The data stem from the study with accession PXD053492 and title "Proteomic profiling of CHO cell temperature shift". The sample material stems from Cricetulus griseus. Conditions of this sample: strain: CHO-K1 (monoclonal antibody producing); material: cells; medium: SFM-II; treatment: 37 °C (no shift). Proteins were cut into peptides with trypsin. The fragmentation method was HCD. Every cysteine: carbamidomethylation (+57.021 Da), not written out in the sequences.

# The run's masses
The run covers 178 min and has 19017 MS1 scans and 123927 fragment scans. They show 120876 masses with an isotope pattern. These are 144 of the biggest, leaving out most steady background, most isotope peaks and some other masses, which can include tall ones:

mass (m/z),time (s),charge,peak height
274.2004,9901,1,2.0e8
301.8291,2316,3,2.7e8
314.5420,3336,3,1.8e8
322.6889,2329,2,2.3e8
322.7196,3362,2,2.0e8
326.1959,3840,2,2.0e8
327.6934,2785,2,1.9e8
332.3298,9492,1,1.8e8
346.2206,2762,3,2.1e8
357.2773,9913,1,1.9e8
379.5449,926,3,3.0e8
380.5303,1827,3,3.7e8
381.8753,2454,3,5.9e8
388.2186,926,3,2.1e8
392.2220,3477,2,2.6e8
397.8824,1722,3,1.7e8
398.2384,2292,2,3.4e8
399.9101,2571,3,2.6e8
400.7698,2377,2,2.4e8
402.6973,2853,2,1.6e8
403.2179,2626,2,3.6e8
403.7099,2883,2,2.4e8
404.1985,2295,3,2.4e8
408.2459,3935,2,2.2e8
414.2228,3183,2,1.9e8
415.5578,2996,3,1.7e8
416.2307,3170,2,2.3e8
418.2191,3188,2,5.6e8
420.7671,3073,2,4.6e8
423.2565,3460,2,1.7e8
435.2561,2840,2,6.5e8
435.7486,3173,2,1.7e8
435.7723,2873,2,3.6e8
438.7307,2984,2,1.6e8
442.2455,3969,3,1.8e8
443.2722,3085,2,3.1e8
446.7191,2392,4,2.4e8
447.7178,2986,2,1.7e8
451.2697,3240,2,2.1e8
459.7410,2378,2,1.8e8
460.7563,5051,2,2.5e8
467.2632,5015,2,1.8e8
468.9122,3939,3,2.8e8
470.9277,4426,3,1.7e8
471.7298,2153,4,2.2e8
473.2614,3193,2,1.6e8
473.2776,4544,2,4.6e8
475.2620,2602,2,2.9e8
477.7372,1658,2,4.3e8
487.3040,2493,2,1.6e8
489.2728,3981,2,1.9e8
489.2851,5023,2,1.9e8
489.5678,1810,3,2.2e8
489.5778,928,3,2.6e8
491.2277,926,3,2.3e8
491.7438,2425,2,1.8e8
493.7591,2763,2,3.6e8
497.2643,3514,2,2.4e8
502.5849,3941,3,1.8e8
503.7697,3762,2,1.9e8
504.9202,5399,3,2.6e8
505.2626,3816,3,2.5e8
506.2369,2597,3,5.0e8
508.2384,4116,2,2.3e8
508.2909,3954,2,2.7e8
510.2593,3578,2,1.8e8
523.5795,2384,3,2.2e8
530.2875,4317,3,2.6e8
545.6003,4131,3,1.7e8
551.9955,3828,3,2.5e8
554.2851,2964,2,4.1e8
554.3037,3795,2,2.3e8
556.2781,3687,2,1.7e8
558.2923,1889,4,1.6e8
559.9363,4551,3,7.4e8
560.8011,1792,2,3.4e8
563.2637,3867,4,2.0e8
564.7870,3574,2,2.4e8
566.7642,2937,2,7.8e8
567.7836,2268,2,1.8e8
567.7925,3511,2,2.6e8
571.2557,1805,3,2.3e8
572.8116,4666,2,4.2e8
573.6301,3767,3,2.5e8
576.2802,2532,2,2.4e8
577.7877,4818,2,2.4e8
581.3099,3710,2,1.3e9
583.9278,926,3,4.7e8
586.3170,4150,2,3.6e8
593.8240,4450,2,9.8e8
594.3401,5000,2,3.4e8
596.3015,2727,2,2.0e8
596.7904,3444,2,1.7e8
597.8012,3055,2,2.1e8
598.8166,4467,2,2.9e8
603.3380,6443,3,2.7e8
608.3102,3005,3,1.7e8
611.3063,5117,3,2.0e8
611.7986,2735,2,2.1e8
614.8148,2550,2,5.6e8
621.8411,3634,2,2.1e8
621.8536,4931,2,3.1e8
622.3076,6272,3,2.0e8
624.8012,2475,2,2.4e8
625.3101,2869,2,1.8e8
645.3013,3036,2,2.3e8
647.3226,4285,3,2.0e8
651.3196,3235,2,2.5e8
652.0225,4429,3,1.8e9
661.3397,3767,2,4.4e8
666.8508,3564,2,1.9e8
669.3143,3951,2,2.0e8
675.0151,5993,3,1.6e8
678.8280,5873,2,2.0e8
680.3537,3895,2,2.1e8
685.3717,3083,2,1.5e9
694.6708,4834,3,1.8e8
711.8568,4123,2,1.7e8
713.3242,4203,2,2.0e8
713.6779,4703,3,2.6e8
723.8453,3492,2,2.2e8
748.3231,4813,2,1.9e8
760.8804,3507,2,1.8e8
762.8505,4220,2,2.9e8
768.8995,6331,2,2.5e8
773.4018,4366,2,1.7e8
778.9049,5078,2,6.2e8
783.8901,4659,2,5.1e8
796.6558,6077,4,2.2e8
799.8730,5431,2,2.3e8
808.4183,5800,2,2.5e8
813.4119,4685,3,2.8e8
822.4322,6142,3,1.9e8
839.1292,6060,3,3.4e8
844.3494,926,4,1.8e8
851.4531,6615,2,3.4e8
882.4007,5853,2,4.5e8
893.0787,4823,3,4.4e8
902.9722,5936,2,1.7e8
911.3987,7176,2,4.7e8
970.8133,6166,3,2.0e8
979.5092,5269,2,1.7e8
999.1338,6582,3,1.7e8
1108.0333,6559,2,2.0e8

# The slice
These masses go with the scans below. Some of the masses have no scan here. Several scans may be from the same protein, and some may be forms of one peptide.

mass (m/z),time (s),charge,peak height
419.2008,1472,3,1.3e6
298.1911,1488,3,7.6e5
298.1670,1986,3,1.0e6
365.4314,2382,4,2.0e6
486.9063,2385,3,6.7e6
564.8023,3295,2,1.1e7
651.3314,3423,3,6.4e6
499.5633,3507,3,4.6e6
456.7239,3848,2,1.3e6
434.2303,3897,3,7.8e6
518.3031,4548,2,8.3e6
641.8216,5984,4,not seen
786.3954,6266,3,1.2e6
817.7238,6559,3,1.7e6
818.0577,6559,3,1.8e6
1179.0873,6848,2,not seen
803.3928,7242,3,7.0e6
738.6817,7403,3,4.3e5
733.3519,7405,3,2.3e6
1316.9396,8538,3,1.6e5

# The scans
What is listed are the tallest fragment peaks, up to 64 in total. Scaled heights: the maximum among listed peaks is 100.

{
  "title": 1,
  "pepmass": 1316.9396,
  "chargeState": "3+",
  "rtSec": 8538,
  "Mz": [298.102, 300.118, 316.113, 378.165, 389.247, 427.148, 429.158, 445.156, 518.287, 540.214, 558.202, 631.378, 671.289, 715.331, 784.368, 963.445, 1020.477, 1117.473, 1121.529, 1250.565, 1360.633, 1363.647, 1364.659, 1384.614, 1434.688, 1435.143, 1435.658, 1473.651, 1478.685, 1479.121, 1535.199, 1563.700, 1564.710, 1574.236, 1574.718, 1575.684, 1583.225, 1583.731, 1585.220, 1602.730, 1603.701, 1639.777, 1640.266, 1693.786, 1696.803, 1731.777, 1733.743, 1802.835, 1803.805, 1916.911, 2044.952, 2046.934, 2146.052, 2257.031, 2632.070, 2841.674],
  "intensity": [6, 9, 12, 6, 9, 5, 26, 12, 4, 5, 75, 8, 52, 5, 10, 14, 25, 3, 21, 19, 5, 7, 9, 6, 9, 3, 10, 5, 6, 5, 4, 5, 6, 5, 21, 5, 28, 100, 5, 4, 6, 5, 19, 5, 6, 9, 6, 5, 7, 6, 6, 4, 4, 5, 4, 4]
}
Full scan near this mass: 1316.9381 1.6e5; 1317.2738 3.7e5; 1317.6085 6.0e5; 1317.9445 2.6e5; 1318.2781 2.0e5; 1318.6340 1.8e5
ID: [+42.0106]-AEGEELLPLSTSGGDSWEKDLEEALETGGCDLETLR 0.90
Peak assignments: {"389.25": "y3", "518.29": "y4", "631.38": "y5", "963.45": "y8", "1020.48": "y9", "1121.53": "y10", "1250.57": "y11", "1363.65": "y12", "1434.69": "y13", "1583.23": "y29^2", "1639.78": "y30^2", "300.12": "b3", "429.16": "b4", "558.20": "b5", "671.29": "b6", "784.37": "b7", "2257.03": "b21", "1574.24": "y29-H2O^2", "1574.72": "y29-NH3^2", "298.10": "internal EGE-H2O", "316.11": "internal EGE", "445.16": "internal EGEE", "1364.66": "y12 M+1", "1583.73": "y29^2 M+1", "1640.27": "y30^2 M+1"}

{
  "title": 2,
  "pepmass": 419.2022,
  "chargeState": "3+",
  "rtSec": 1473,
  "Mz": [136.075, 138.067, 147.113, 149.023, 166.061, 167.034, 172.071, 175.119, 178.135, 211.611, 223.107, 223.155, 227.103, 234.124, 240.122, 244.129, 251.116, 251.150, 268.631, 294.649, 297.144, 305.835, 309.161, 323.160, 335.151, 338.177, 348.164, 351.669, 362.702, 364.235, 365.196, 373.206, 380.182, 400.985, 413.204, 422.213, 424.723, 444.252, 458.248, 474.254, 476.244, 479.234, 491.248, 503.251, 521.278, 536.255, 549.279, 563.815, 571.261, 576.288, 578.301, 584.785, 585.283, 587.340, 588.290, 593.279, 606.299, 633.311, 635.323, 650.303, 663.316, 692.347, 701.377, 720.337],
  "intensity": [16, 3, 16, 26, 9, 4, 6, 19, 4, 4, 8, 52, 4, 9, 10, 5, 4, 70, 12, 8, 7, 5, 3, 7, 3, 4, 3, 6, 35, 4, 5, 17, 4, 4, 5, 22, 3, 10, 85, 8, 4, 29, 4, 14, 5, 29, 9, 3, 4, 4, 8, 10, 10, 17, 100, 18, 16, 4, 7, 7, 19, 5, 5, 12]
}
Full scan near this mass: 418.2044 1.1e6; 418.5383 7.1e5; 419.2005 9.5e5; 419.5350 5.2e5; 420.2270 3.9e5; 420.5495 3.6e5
ID: no peptide assigned

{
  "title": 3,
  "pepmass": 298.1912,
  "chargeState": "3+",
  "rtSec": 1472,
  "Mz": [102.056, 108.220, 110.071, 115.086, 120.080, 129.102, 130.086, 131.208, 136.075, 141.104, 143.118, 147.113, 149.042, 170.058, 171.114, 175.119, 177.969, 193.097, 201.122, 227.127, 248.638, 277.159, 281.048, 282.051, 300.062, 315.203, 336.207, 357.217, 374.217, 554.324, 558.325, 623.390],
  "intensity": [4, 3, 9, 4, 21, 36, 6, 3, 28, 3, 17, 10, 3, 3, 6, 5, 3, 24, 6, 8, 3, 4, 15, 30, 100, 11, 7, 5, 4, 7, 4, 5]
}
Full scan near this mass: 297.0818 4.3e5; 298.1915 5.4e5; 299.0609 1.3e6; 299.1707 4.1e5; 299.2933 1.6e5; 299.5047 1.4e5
ID: unassigned

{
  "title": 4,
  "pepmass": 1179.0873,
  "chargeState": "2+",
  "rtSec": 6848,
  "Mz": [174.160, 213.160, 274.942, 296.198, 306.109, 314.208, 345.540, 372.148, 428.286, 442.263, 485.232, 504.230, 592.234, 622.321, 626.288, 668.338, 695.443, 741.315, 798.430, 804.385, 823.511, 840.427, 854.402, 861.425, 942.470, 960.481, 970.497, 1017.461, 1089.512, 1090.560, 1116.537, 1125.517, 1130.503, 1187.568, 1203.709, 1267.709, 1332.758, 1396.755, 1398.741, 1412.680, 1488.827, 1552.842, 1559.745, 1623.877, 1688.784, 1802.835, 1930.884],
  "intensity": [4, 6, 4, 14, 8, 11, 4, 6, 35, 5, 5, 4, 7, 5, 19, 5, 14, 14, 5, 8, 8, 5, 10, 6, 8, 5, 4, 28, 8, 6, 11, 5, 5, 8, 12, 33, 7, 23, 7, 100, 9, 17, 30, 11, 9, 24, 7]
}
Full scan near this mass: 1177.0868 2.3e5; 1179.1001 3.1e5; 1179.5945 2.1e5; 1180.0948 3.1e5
ID: ISLLQNEFPQAVYIDSYNSR 0.99
Peak assignments: {"626.29": "y5", "741.32": "y6", "854.40": "y7", "1017.46": "y8", "1116.54": "y9", "1187.57": "y10", "1412.68": "y12", "1559.75": "y13", "1688.78": "y14", "1802.84": "y15", "1930.88": "y16", "314.21": "b3", "798.43": "b7", "296.20": "b3-H2O", "372.15": "internal QNE", "442.26": "internal SLLQ", "485.23": "internal LQNE"}

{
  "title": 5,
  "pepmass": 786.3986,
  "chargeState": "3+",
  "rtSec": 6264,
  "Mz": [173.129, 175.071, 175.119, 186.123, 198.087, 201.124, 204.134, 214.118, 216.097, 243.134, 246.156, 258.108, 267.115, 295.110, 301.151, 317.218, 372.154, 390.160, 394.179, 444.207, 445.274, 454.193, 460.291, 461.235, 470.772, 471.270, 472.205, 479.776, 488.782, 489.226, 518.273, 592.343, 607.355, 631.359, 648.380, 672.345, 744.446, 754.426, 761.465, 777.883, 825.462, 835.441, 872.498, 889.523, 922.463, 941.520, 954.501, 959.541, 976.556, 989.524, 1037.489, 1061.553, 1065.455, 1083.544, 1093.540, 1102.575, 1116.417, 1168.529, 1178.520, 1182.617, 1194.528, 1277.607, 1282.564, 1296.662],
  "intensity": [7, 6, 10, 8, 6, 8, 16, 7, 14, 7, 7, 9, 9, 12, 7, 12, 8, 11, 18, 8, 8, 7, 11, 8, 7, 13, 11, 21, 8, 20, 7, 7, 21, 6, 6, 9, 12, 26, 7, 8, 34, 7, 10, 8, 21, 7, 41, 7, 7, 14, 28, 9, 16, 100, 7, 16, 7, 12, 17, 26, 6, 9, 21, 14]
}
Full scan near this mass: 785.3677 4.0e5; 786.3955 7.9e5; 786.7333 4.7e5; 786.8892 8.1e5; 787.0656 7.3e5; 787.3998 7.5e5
ID: QGVLHLLQSVNMDSDQFQLGK 0.99
Peak assignments: {"204.13": "y2", "317.22": "y3", "445.27": "y4", "592.34": "y5", "922.46": "y8", "1037.49": "y9", "1168.53": "y10", "1282.56": "y11", "648.38": "b6", "761.47": "b7", "889.52": "b8", "976.56": "b9", "488.78": "b9^2", "186.12": "y2-H2O", "518.27": "b5-NH3", "631.36": "b6-NH3", "744.45": "b7-NH3", "872.50": "b8-NH3", "479.78": "b9-H2O^2", "301.15": "internal SVN"}
Looks chimeric with: SSTNVEEAFFTLAR (2+, m/z 786.39): b2 175.07, y1 175.12, y2 246.16, b4 390.16, b5 489.23, y5 607.36, y6 754.43, y7 825.46, y8 954.50, y9 1083.54, y10 1182.62, y11 1296.66

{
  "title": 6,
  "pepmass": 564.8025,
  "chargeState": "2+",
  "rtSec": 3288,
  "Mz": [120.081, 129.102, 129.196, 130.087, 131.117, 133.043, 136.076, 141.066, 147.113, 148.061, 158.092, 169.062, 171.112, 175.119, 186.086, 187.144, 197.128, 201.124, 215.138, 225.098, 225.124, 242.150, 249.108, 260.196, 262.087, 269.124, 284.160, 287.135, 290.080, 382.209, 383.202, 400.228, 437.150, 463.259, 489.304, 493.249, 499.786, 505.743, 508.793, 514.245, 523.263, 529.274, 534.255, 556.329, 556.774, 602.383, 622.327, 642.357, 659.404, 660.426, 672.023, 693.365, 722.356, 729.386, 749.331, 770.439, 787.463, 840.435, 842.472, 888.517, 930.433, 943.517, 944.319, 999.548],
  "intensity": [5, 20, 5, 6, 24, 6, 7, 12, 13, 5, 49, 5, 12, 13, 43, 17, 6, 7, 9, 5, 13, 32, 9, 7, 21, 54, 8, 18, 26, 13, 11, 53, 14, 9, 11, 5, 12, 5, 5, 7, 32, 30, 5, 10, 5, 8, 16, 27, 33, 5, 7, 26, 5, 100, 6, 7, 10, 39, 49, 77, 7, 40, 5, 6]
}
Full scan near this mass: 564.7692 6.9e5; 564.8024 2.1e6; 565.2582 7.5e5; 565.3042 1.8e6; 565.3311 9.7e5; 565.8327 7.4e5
ID: NATLSLEPAGR 0.99
Peak assignments: {"175.12": "y1", "400.23": "y4", "529.27": "y5", "642.36": "y6", "842.47": "y8", "943.52": "y9", "186.09": "b2", "287.14": "b3", "729.39": "b7", "383.20": "y4-NH3", "463.26": "y9-H2O^2", "169.06": "b2-NH3", "269.12": "b3-H2O", "382.21": "b4-H2O", "158.09": "a2", "187.14": "internal TL-CO", "197.13": "internal TL-H2O", "201.12": "internal LS", "215.14": "internal TL"}

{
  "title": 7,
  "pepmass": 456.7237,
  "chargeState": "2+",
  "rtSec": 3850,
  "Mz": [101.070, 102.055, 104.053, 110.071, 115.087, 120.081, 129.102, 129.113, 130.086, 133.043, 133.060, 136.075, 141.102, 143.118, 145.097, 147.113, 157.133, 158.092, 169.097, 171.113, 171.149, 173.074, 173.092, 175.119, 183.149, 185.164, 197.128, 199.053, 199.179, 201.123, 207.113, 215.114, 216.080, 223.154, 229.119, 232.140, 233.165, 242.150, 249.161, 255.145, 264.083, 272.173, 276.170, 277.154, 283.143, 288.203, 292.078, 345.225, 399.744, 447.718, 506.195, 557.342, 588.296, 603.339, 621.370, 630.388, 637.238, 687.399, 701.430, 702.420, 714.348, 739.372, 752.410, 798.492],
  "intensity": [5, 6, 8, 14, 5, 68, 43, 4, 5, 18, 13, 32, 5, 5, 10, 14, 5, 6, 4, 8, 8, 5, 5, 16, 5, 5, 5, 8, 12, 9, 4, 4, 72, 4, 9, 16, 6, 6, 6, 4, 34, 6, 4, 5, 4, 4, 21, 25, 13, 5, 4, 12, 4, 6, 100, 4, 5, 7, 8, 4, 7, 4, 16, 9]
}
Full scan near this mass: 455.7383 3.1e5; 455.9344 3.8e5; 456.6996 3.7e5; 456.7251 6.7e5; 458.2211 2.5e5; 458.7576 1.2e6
ID: CMYLIGR 0.98
Peak assignments: {"175.12": "y1", "232.14": "y2", "345.23": "y3", "621.37": "y5", "752.41": "y6", "292.08": "b2", "158.09": "y1-NH3", "215.11": "y2-NH3", "133.04": "a1", "264.08": "a2", "447.72": "p-H2O^2", "104.05": "Imm-M", "129.11": "Imm-R", "136.08": "Imm-Y"}

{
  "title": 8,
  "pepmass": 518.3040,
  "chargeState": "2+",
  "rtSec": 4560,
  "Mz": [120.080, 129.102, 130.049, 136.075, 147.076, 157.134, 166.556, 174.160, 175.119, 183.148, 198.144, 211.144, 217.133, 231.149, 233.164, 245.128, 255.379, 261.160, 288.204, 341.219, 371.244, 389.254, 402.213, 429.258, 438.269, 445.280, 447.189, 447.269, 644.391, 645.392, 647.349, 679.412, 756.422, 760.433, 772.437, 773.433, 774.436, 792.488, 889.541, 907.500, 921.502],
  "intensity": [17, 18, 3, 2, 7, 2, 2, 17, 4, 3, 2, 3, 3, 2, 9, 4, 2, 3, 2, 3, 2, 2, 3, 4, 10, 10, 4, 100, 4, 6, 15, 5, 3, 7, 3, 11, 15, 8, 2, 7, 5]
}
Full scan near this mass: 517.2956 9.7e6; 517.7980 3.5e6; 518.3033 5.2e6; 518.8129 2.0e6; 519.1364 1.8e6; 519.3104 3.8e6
ID: KFLPLFDR 0.75; alternatively KFLDFPIR 0.05
Peak assignments, taking the likeliest candidate: {"175.12": "y1", "647.35": "y5", "760.43": "y6", "907.50": "y7", "389.25": "b3", "371.24": "b3-H2O", "120.08": "Imm-F"}
Looks chimeric with: FPLLQPPPK (2+, m/z 518.81): b2 245.13, y3 341.22, y4 438.27, y6 679.41, y8 889.54

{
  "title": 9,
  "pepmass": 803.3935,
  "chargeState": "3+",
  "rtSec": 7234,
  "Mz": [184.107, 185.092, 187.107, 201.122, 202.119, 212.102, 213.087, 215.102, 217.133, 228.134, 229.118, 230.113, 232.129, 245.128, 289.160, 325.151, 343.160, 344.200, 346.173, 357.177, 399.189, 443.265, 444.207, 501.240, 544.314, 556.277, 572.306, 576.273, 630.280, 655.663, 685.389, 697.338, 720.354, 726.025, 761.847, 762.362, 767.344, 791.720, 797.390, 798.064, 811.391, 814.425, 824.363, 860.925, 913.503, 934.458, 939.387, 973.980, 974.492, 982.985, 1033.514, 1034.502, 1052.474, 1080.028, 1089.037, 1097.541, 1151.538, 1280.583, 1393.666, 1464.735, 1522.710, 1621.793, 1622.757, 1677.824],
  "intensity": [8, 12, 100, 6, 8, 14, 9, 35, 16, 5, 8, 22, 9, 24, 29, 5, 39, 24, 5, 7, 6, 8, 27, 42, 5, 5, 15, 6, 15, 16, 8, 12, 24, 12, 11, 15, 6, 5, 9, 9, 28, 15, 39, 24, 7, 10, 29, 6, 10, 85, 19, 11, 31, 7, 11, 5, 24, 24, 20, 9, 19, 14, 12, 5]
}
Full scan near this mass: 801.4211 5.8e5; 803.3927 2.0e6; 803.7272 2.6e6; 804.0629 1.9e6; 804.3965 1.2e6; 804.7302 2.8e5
ID: DVQTPFVVELEVLDGHEPDGGR 0.99
Peak assignments: {"289.16": "y3", "501.24": "y5", "630.28": "y6", "767.34": "y7", "824.36": "y8", "939.39": "y9", "1052.47": "y10", "1151.54": "y11", "576.27": "y11^2", "1280.58": "y12", "1393.67": "y13", "697.34": "y13^2", "1522.71": "y14", "1621.79": "y15", "811.39": "y15^2", "860.93": "y16^2", "934.46": "y17^2", "982.99": "y18^2", "1033.51": "y19^2", "1097.54": "y20^2", "215.10": "b2", "343.16": "b3", "444.21": "b4", "973.98": "y18-H2O^2", "325.15": "b3-H2O", "187.11": "a2", "797.39": "p-H2O^3", "185.09": "internal PD-CO", "201.12": "internal VE-CO", "202.12": "internal QT-CO", "212.10": "internal QT-H2O", "213.09": "internal PD", "217.13": "internal PF-CO", "228.13": "internal VQ", "229.12": "internal VE", "230.11": "internal QT", "245.13": "internal PF", "346.17": "internal TPF", "443.27": "internal PFVV", "572.31": "internal PFVVE", "685.39": "internal PFVVEL"}

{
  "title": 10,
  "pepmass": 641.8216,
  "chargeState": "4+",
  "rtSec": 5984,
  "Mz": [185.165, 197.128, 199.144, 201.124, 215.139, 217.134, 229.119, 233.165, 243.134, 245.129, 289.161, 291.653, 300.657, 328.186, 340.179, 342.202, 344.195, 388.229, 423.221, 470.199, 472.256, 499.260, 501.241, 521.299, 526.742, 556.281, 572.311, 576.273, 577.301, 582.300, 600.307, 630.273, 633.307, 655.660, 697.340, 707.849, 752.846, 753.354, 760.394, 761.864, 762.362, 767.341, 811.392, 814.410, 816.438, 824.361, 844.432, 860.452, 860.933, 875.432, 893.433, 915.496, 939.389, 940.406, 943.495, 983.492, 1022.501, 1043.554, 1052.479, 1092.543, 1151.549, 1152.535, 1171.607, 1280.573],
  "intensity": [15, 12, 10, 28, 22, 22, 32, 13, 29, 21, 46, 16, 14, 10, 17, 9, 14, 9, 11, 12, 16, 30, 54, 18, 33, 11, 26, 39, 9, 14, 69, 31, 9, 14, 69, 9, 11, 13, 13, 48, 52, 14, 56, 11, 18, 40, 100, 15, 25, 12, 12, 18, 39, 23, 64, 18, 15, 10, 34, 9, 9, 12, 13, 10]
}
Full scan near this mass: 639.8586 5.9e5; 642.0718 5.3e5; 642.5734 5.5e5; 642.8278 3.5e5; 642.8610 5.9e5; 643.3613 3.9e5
Relative to scan 9, this peptide measures about 156.10 Da heavier. Recurring here: scan 9's y9, y10, y11, y11^2, y12, y13^2, y15^2 and y16^2. Moved by the same mass: scan 9's b3 to 499.26 (b4 here), b4 to 600.31 (b5 here).
ID: RDVQTPFVVELEVLDGHEPDGGR 0.99
Peak assignments: {"289.16": "y3", "501.24": "y5", "630.27": "y6", "767.34": "y7", "824.36": "y8", "939.39": "y9", "470.20": "y9^2", "1052.48": "y10", "526.74": "y10^2", "1151.55": "y11", "576.27": "y11^2", "1280.57": "y12", "697.34": "y13^2", "761.86": "y14^2", "811.39": "y15^2", "860.93": "y16^2", "655.66": "y18^3", "499.26": "b4", "600.31": "b5", "300.66": "b5^2", "844.43": "b7", "943.50": "b8", "472.26": "b8^2", "1171.61": "b10", "752.85": "y14-H2O^2", "753.35": "y14-NH3^2", "582.30": "b5-H2O", "291.65": "b5-H2O^2", "340.18": "b6-H2O^2", "577.30": "b10-H2O^2", "572.31": "a5", "816.44": "a7", "915.50": "a8", "199.14": "internal VV", "201.12": "internal VE-CO", "215.14": "internal EL-CO", "217.13": "internal PF-CO", "229.12": "internal VE", "243.13": "internal EL", "245.13": "internal PF", "328.19": "internal VVE", "342.20": "internal VEL", "344.20": "internal PFV", "762.36": "y14^2 M+1"}

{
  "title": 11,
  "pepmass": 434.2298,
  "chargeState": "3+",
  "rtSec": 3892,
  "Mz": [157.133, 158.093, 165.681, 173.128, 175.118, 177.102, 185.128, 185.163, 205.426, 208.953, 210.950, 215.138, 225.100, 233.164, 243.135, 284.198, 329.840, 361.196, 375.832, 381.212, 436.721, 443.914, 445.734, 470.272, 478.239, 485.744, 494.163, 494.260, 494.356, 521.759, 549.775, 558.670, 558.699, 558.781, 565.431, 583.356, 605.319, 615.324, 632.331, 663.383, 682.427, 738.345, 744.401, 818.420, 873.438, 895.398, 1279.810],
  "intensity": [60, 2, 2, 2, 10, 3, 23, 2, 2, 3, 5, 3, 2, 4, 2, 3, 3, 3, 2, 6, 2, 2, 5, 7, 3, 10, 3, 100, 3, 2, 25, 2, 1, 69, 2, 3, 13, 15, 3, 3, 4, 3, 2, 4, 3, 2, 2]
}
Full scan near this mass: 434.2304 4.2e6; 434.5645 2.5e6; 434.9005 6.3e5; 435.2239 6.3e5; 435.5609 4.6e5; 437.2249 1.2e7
ID: ALEPERPFWR 0.99
Peak assignments: {"175.12": "y1", "361.20": "y2", "605.32": "y4", "381.21": "y5^2", "445.73": "y6^2", "494.26": "y7^2", "329.84": "y7^3", "558.78": "y8^2", "615.32": "y9^2", "185.13": "b2", "158.09": "y1-NH3", "873.44": "y6-NH3", "485.74": "y7-NH3^2", "549.78": "y8-H2O^2", "157.13": "a2", "215.14": "internal LE-CO", "243.14": "internal LE"}

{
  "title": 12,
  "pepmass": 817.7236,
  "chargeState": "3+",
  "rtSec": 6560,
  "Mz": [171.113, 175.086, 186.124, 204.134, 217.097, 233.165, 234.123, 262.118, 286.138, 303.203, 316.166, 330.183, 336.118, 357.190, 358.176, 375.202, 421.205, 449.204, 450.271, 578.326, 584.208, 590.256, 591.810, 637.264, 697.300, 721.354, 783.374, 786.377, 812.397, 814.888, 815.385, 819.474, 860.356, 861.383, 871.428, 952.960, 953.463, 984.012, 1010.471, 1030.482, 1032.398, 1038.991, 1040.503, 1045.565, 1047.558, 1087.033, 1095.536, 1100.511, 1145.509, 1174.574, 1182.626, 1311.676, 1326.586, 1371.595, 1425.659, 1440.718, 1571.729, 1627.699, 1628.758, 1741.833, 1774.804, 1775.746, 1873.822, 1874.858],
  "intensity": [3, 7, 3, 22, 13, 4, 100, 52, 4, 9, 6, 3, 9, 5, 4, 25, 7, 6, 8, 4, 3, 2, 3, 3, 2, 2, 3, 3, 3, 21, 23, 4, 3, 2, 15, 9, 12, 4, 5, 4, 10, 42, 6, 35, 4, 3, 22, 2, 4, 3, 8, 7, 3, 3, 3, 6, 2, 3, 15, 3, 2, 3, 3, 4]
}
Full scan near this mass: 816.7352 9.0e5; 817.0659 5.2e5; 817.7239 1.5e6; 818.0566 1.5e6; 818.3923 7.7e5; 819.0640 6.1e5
ID: NFIGDYIGMEEHPELQQFVGK 0.99
Peak assignments: {"204.13": "y2", "303.20": "y3", "450.27": "y4", "578.33": "y5", "819.47": "y7", "1045.57": "y9", "1182.63": "y10", "591.81": "y10^2", "1311.68": "y11", "1440.72": "y12", "1571.73": "y13", "786.38": "y13^2", "1628.76": "y14", "814.89": "y14^2", "1741.83": "y15", "871.43": "y15^2", "952.96": "y16^2", "1010.47": "y17^2", "1038.99": "y18^2", "1095.54": "y19^2", "262.12": "b2", "375.20": "b3", "1873.82": "b16", "186.12": "y2-H2O", "1030.48": "y18-NH3^2", "1087.03": "y19-NH3^2", "357.19": "b3-H2O", "358.18": "b3-NH3", "234.12": "a2", "171.11": "internal IG", "286.14": "internal IGD", "336.12": "internal GDY", "449.20": "internal IGDY", "815.39": "y14^2 M+1", "953.46": "y16^2 M+1"}

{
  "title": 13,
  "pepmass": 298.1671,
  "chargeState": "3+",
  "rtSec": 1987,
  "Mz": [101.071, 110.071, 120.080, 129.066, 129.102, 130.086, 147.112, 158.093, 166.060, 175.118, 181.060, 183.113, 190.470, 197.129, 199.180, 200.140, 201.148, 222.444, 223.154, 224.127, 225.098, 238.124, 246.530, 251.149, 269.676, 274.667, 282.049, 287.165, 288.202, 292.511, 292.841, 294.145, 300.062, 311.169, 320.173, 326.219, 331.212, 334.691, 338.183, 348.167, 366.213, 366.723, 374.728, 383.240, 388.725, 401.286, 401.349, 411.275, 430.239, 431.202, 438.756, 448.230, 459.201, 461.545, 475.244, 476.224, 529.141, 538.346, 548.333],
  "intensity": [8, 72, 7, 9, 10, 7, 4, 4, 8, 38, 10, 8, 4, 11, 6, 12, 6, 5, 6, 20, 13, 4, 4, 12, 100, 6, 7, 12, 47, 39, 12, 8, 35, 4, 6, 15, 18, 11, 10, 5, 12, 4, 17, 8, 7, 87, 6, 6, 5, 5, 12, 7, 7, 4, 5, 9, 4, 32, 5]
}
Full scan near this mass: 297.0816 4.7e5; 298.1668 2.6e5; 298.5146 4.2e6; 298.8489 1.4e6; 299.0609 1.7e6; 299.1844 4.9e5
ID: SKEM[+15.9949]ILR 0.90
Peak assignments: {"175.12": "y1", "288.20": "y2", "401.29": "y3", "201.15": "y3^2", "548.33": "y4", "274.67": "y4^2", "158.09": "y1-NH3", "294.15": "b5-H2O^2"}

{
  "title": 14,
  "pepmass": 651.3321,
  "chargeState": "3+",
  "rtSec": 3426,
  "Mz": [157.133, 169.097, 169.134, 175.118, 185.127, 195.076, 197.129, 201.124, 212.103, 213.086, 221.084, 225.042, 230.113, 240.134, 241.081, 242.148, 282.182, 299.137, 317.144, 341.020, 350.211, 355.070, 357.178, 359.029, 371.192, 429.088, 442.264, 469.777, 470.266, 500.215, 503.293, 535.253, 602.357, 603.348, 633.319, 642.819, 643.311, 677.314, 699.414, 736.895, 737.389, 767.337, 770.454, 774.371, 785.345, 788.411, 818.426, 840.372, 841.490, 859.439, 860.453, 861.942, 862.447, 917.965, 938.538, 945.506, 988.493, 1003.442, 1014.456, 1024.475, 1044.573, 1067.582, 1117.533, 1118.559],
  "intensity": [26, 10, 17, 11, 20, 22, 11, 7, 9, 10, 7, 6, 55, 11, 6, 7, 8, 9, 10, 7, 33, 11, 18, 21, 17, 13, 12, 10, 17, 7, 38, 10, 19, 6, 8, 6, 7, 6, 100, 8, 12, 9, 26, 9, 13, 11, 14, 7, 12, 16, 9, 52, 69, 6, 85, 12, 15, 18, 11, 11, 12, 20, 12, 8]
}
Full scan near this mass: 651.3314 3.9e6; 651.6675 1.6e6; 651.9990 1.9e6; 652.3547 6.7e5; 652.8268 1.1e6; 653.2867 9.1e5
ID: none found

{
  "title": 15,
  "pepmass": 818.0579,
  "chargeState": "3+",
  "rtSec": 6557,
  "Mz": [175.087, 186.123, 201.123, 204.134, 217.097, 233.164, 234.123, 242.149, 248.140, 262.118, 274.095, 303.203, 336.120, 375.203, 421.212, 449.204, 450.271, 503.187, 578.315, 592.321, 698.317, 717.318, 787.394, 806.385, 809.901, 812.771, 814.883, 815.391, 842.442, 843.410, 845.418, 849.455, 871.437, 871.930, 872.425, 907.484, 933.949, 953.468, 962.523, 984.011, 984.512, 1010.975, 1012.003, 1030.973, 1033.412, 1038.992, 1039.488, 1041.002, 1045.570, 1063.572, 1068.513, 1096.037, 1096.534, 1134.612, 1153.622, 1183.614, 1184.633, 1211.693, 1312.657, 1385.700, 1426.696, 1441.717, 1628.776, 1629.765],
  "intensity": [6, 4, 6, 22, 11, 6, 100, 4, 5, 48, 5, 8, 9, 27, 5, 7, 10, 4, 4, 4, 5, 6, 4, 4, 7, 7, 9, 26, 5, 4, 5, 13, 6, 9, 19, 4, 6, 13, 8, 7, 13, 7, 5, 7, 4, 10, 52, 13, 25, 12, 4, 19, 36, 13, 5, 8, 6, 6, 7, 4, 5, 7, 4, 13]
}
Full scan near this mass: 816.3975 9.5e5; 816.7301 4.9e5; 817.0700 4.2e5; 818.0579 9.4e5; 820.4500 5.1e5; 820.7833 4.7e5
ID: NFIGDYIGMEEHPELQ[+0.9840]QFVGK 0.25; alternatively NFIGDYIGMEEHPELQQ[+0.9840]FVGK 0.25
Peak assignments, taking the likeliest candidate: {"204.13": "y2", "303.20": "y3", "450.27": "y4", "1183.61": "y10", "1312.66": "y11", "1441.72": "y12", "1629.77": "y14", "815.39": "y14^2", "871.93": "y15^2", "953.47": "y16^2", "1010.98": "y17^2", "1039.49": "y18^2", "1096.04": "y19^2", "262.12": "b2", "375.20": "b3", "186.12": "y2-H2O", "1030.97": "y18-NH3^2", "806.39": "b7-NH3", "234.12": "a2", "336.12": "internal GDY", "449.20": "internal IGDY", "872.43": "y15^2 M+1", "1096.53": "y19^2 M+1"}

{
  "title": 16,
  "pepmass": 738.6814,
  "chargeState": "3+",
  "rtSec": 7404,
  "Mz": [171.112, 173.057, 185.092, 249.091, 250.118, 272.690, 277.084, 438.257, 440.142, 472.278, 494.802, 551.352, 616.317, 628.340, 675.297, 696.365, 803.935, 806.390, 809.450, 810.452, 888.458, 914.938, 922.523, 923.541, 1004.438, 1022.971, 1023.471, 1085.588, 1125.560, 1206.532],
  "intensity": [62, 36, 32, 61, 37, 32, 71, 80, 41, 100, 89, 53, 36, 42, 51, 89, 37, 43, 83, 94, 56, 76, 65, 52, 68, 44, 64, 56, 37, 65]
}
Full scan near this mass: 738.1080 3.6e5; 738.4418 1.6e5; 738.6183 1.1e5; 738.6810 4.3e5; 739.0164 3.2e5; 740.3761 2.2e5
ID: M[+15.9949]EYFEEAVNYLLSHPEVK 0.90
Peak assignments: {"472.28": "y4", "696.37": "y6", "809.45": "y7", "922.52": "y8", "1085.59": "y9", "277.08": "b2", "440.14": "b3", "249.09": "a2"}

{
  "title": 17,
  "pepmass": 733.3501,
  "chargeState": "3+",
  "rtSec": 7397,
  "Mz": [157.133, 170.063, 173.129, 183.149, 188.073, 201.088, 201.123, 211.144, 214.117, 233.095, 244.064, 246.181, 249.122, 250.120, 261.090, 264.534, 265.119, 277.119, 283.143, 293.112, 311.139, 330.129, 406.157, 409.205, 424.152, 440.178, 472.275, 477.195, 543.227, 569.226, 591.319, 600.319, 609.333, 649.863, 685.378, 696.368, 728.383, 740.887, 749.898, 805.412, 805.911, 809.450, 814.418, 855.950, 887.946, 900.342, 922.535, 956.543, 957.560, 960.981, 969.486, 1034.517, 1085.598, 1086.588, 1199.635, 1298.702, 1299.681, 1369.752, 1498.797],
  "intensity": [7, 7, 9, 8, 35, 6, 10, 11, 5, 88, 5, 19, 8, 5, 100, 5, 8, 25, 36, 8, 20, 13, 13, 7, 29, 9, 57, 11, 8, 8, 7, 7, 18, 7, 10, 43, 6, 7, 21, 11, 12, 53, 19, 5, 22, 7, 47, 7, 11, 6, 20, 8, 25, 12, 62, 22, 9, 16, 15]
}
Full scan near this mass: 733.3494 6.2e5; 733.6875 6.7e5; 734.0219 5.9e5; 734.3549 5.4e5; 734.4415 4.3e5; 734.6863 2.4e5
Compared with scan 16, this peptide measures about 15.99 Da lighter. Shared peaks include scan 16's y4, y6, y7, y8 and y9. Moved by the same mass: that scan's b2 to 261.09, b3 to 424.15.
ID: MEYFEEAVNYLLSHPEVK 0.99
Peak assignments: {"246.18": "y2", "472.28": "y4", "609.33": "y5", "696.37": "y6", "809.45": "y7", "922.54": "y8", "1085.60": "y9", "1199.64": "y10", "600.32": "y10^2", "1298.70": "y11", "649.86": "y11^2", "1369.75": "y12", "685.38": "y12^2", "1498.80": "y13", "749.90": "y13^2", "814.42": "y14^2", "887.95": "y15^2", "969.49": "y16^2", "261.09": "b2", "424.15": "b3", "900.34": "b7", "591.32": "y5-H2O", "740.89": "y13-H2O^2", "805.41": "y14-H2O^2", "805.91": "y14-NH3^2", "960.98": "y16-NH3^2", "233.10": "a2", "173.13": "internal LS-CO", "201.09": "internal EA", "201.12": "internal LS", "214.12": "internal VN", "249.12": "internal FE-CO", "265.12": "internal EY-CO", "277.12": "internal FE", "283.14": "internal YF-CO", "293.11": "internal EY", "311.14": "internal YF", "330.13": "internal EEA", "406.16": "internal FEE", "440.18": "internal EYF", "477.20": "internal FEEA", "569.23": "internal EYFE"}

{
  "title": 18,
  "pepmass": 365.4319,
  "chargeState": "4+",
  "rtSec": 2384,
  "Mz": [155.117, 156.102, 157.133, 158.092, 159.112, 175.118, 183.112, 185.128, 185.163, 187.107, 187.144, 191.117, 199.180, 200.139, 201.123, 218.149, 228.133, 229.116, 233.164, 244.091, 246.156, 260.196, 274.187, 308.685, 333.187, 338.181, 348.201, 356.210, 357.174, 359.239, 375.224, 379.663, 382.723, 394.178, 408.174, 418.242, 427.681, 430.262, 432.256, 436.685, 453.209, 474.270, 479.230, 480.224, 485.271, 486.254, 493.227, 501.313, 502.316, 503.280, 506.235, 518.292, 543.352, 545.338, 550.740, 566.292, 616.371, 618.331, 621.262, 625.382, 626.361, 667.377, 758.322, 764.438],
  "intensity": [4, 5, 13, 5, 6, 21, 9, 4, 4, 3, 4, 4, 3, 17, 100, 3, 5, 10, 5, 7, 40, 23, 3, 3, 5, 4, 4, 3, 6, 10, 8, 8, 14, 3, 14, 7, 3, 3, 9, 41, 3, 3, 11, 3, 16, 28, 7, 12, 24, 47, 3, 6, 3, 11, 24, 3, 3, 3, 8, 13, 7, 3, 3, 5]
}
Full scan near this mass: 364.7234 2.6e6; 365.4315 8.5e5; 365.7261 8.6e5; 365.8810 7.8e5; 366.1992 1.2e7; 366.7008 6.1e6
ID: YRADDHGGLDLAR 0.99
Peak assignments: {"175.12": "y1", "246.16": "y2", "359.24": "y3", "474.27": "y4", "506.24": "b4", "621.26": "b5", "758.32": "b6", "379.66": "b6^2", "408.17": "b7^2", "436.69": "b8^2", "493.23": "b9^2", "550.74": "b10^2", "158.09": "y1-NH3", "626.36": "y6-H2O", "427.68": "b8-H2O^2", "228.13": "internal GGL"}

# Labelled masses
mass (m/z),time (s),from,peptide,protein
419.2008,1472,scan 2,no label,-
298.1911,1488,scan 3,no label,-
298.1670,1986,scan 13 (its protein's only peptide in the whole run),SKEM[+15.9949]ILR,Fibroleukin (G3HYV5) (rests on one peptide)
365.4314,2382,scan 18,YRADDHGGLDLAR,Acyl-coenzyme A thioesterase 1 (A0A8C2LJS3)
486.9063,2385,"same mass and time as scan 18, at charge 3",YRADDHGGLDLAR,Acyl-coenzyme A thioesterase 1 (A0A8C2LJS3)
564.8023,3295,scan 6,NATLSLEPAGR,Acyl-coenzyme A thioesterase 1 (A0A8C2LJS3)
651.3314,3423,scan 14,no label,-
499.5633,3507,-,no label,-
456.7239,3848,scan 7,CMYLIGR,Myo1e
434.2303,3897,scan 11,ALEPERPFWR,Acyl-coenzyme A thioesterase 1 (A0A8C2LJS3)
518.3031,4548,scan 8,KFLPLFDR (uncertain),-
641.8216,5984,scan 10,RDVQTPFVVELEVLDGHEPDGGR,Acyl-coenzyme A thioesterase 1 (A0A8C2LJS3)
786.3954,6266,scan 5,QGVLHLLQSVNMDSDQFQLGK,Myo1e
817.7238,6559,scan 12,NFIGDYIGMEEHPELQQFVGK,Myo1e
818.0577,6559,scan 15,NFIGDYIGMEEHPELQ[+0.9840]QFVGK (only a guess),"Myo1e, if the peptide is right"
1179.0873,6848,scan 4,ISLLQNEFPQAVYIDSYNSR,Ndufaf3
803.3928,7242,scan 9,DVQTPFVVELEVLDGHEPDGGR,Acyl-coenzyme A thioesterase 1 (A0A8C2LJS3)
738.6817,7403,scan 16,M[+15.9949]EYFEEAVNYLLSHPEVK,Acyl-coenzyme A thioesterase 1 (A0A8C2LJS3)
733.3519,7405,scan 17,MEYFEEAVNYLLSHPEVK,Acyl-coenzyme A thioesterase 1 (A0A8C2LJS3)
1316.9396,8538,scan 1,[+42.0106]-AEGEELLPLSTSGGDSWEKDLEEALETGGCDLETLR,Tbc1d23

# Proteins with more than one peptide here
- Scans 5, 7 and 12: 3 peptides of Unconventional myosin-Ie isoform X2 (Myo1e, A0A9J7GXG6). These scans cover residues 661-681, 748-768 and 798-804 of its 1115 residues. Scan 15 may belong here too.
- Scans 6, 9, 10, 11, 16, 17 and 18: 6 peptides of Acyl-coenzyme A thioesterase 1 (LOC100772859, A0A8C2LJS3). These scans cover residues 45-55, 95-107, 126-135, 139-161 and 248-265 of its 455 residues.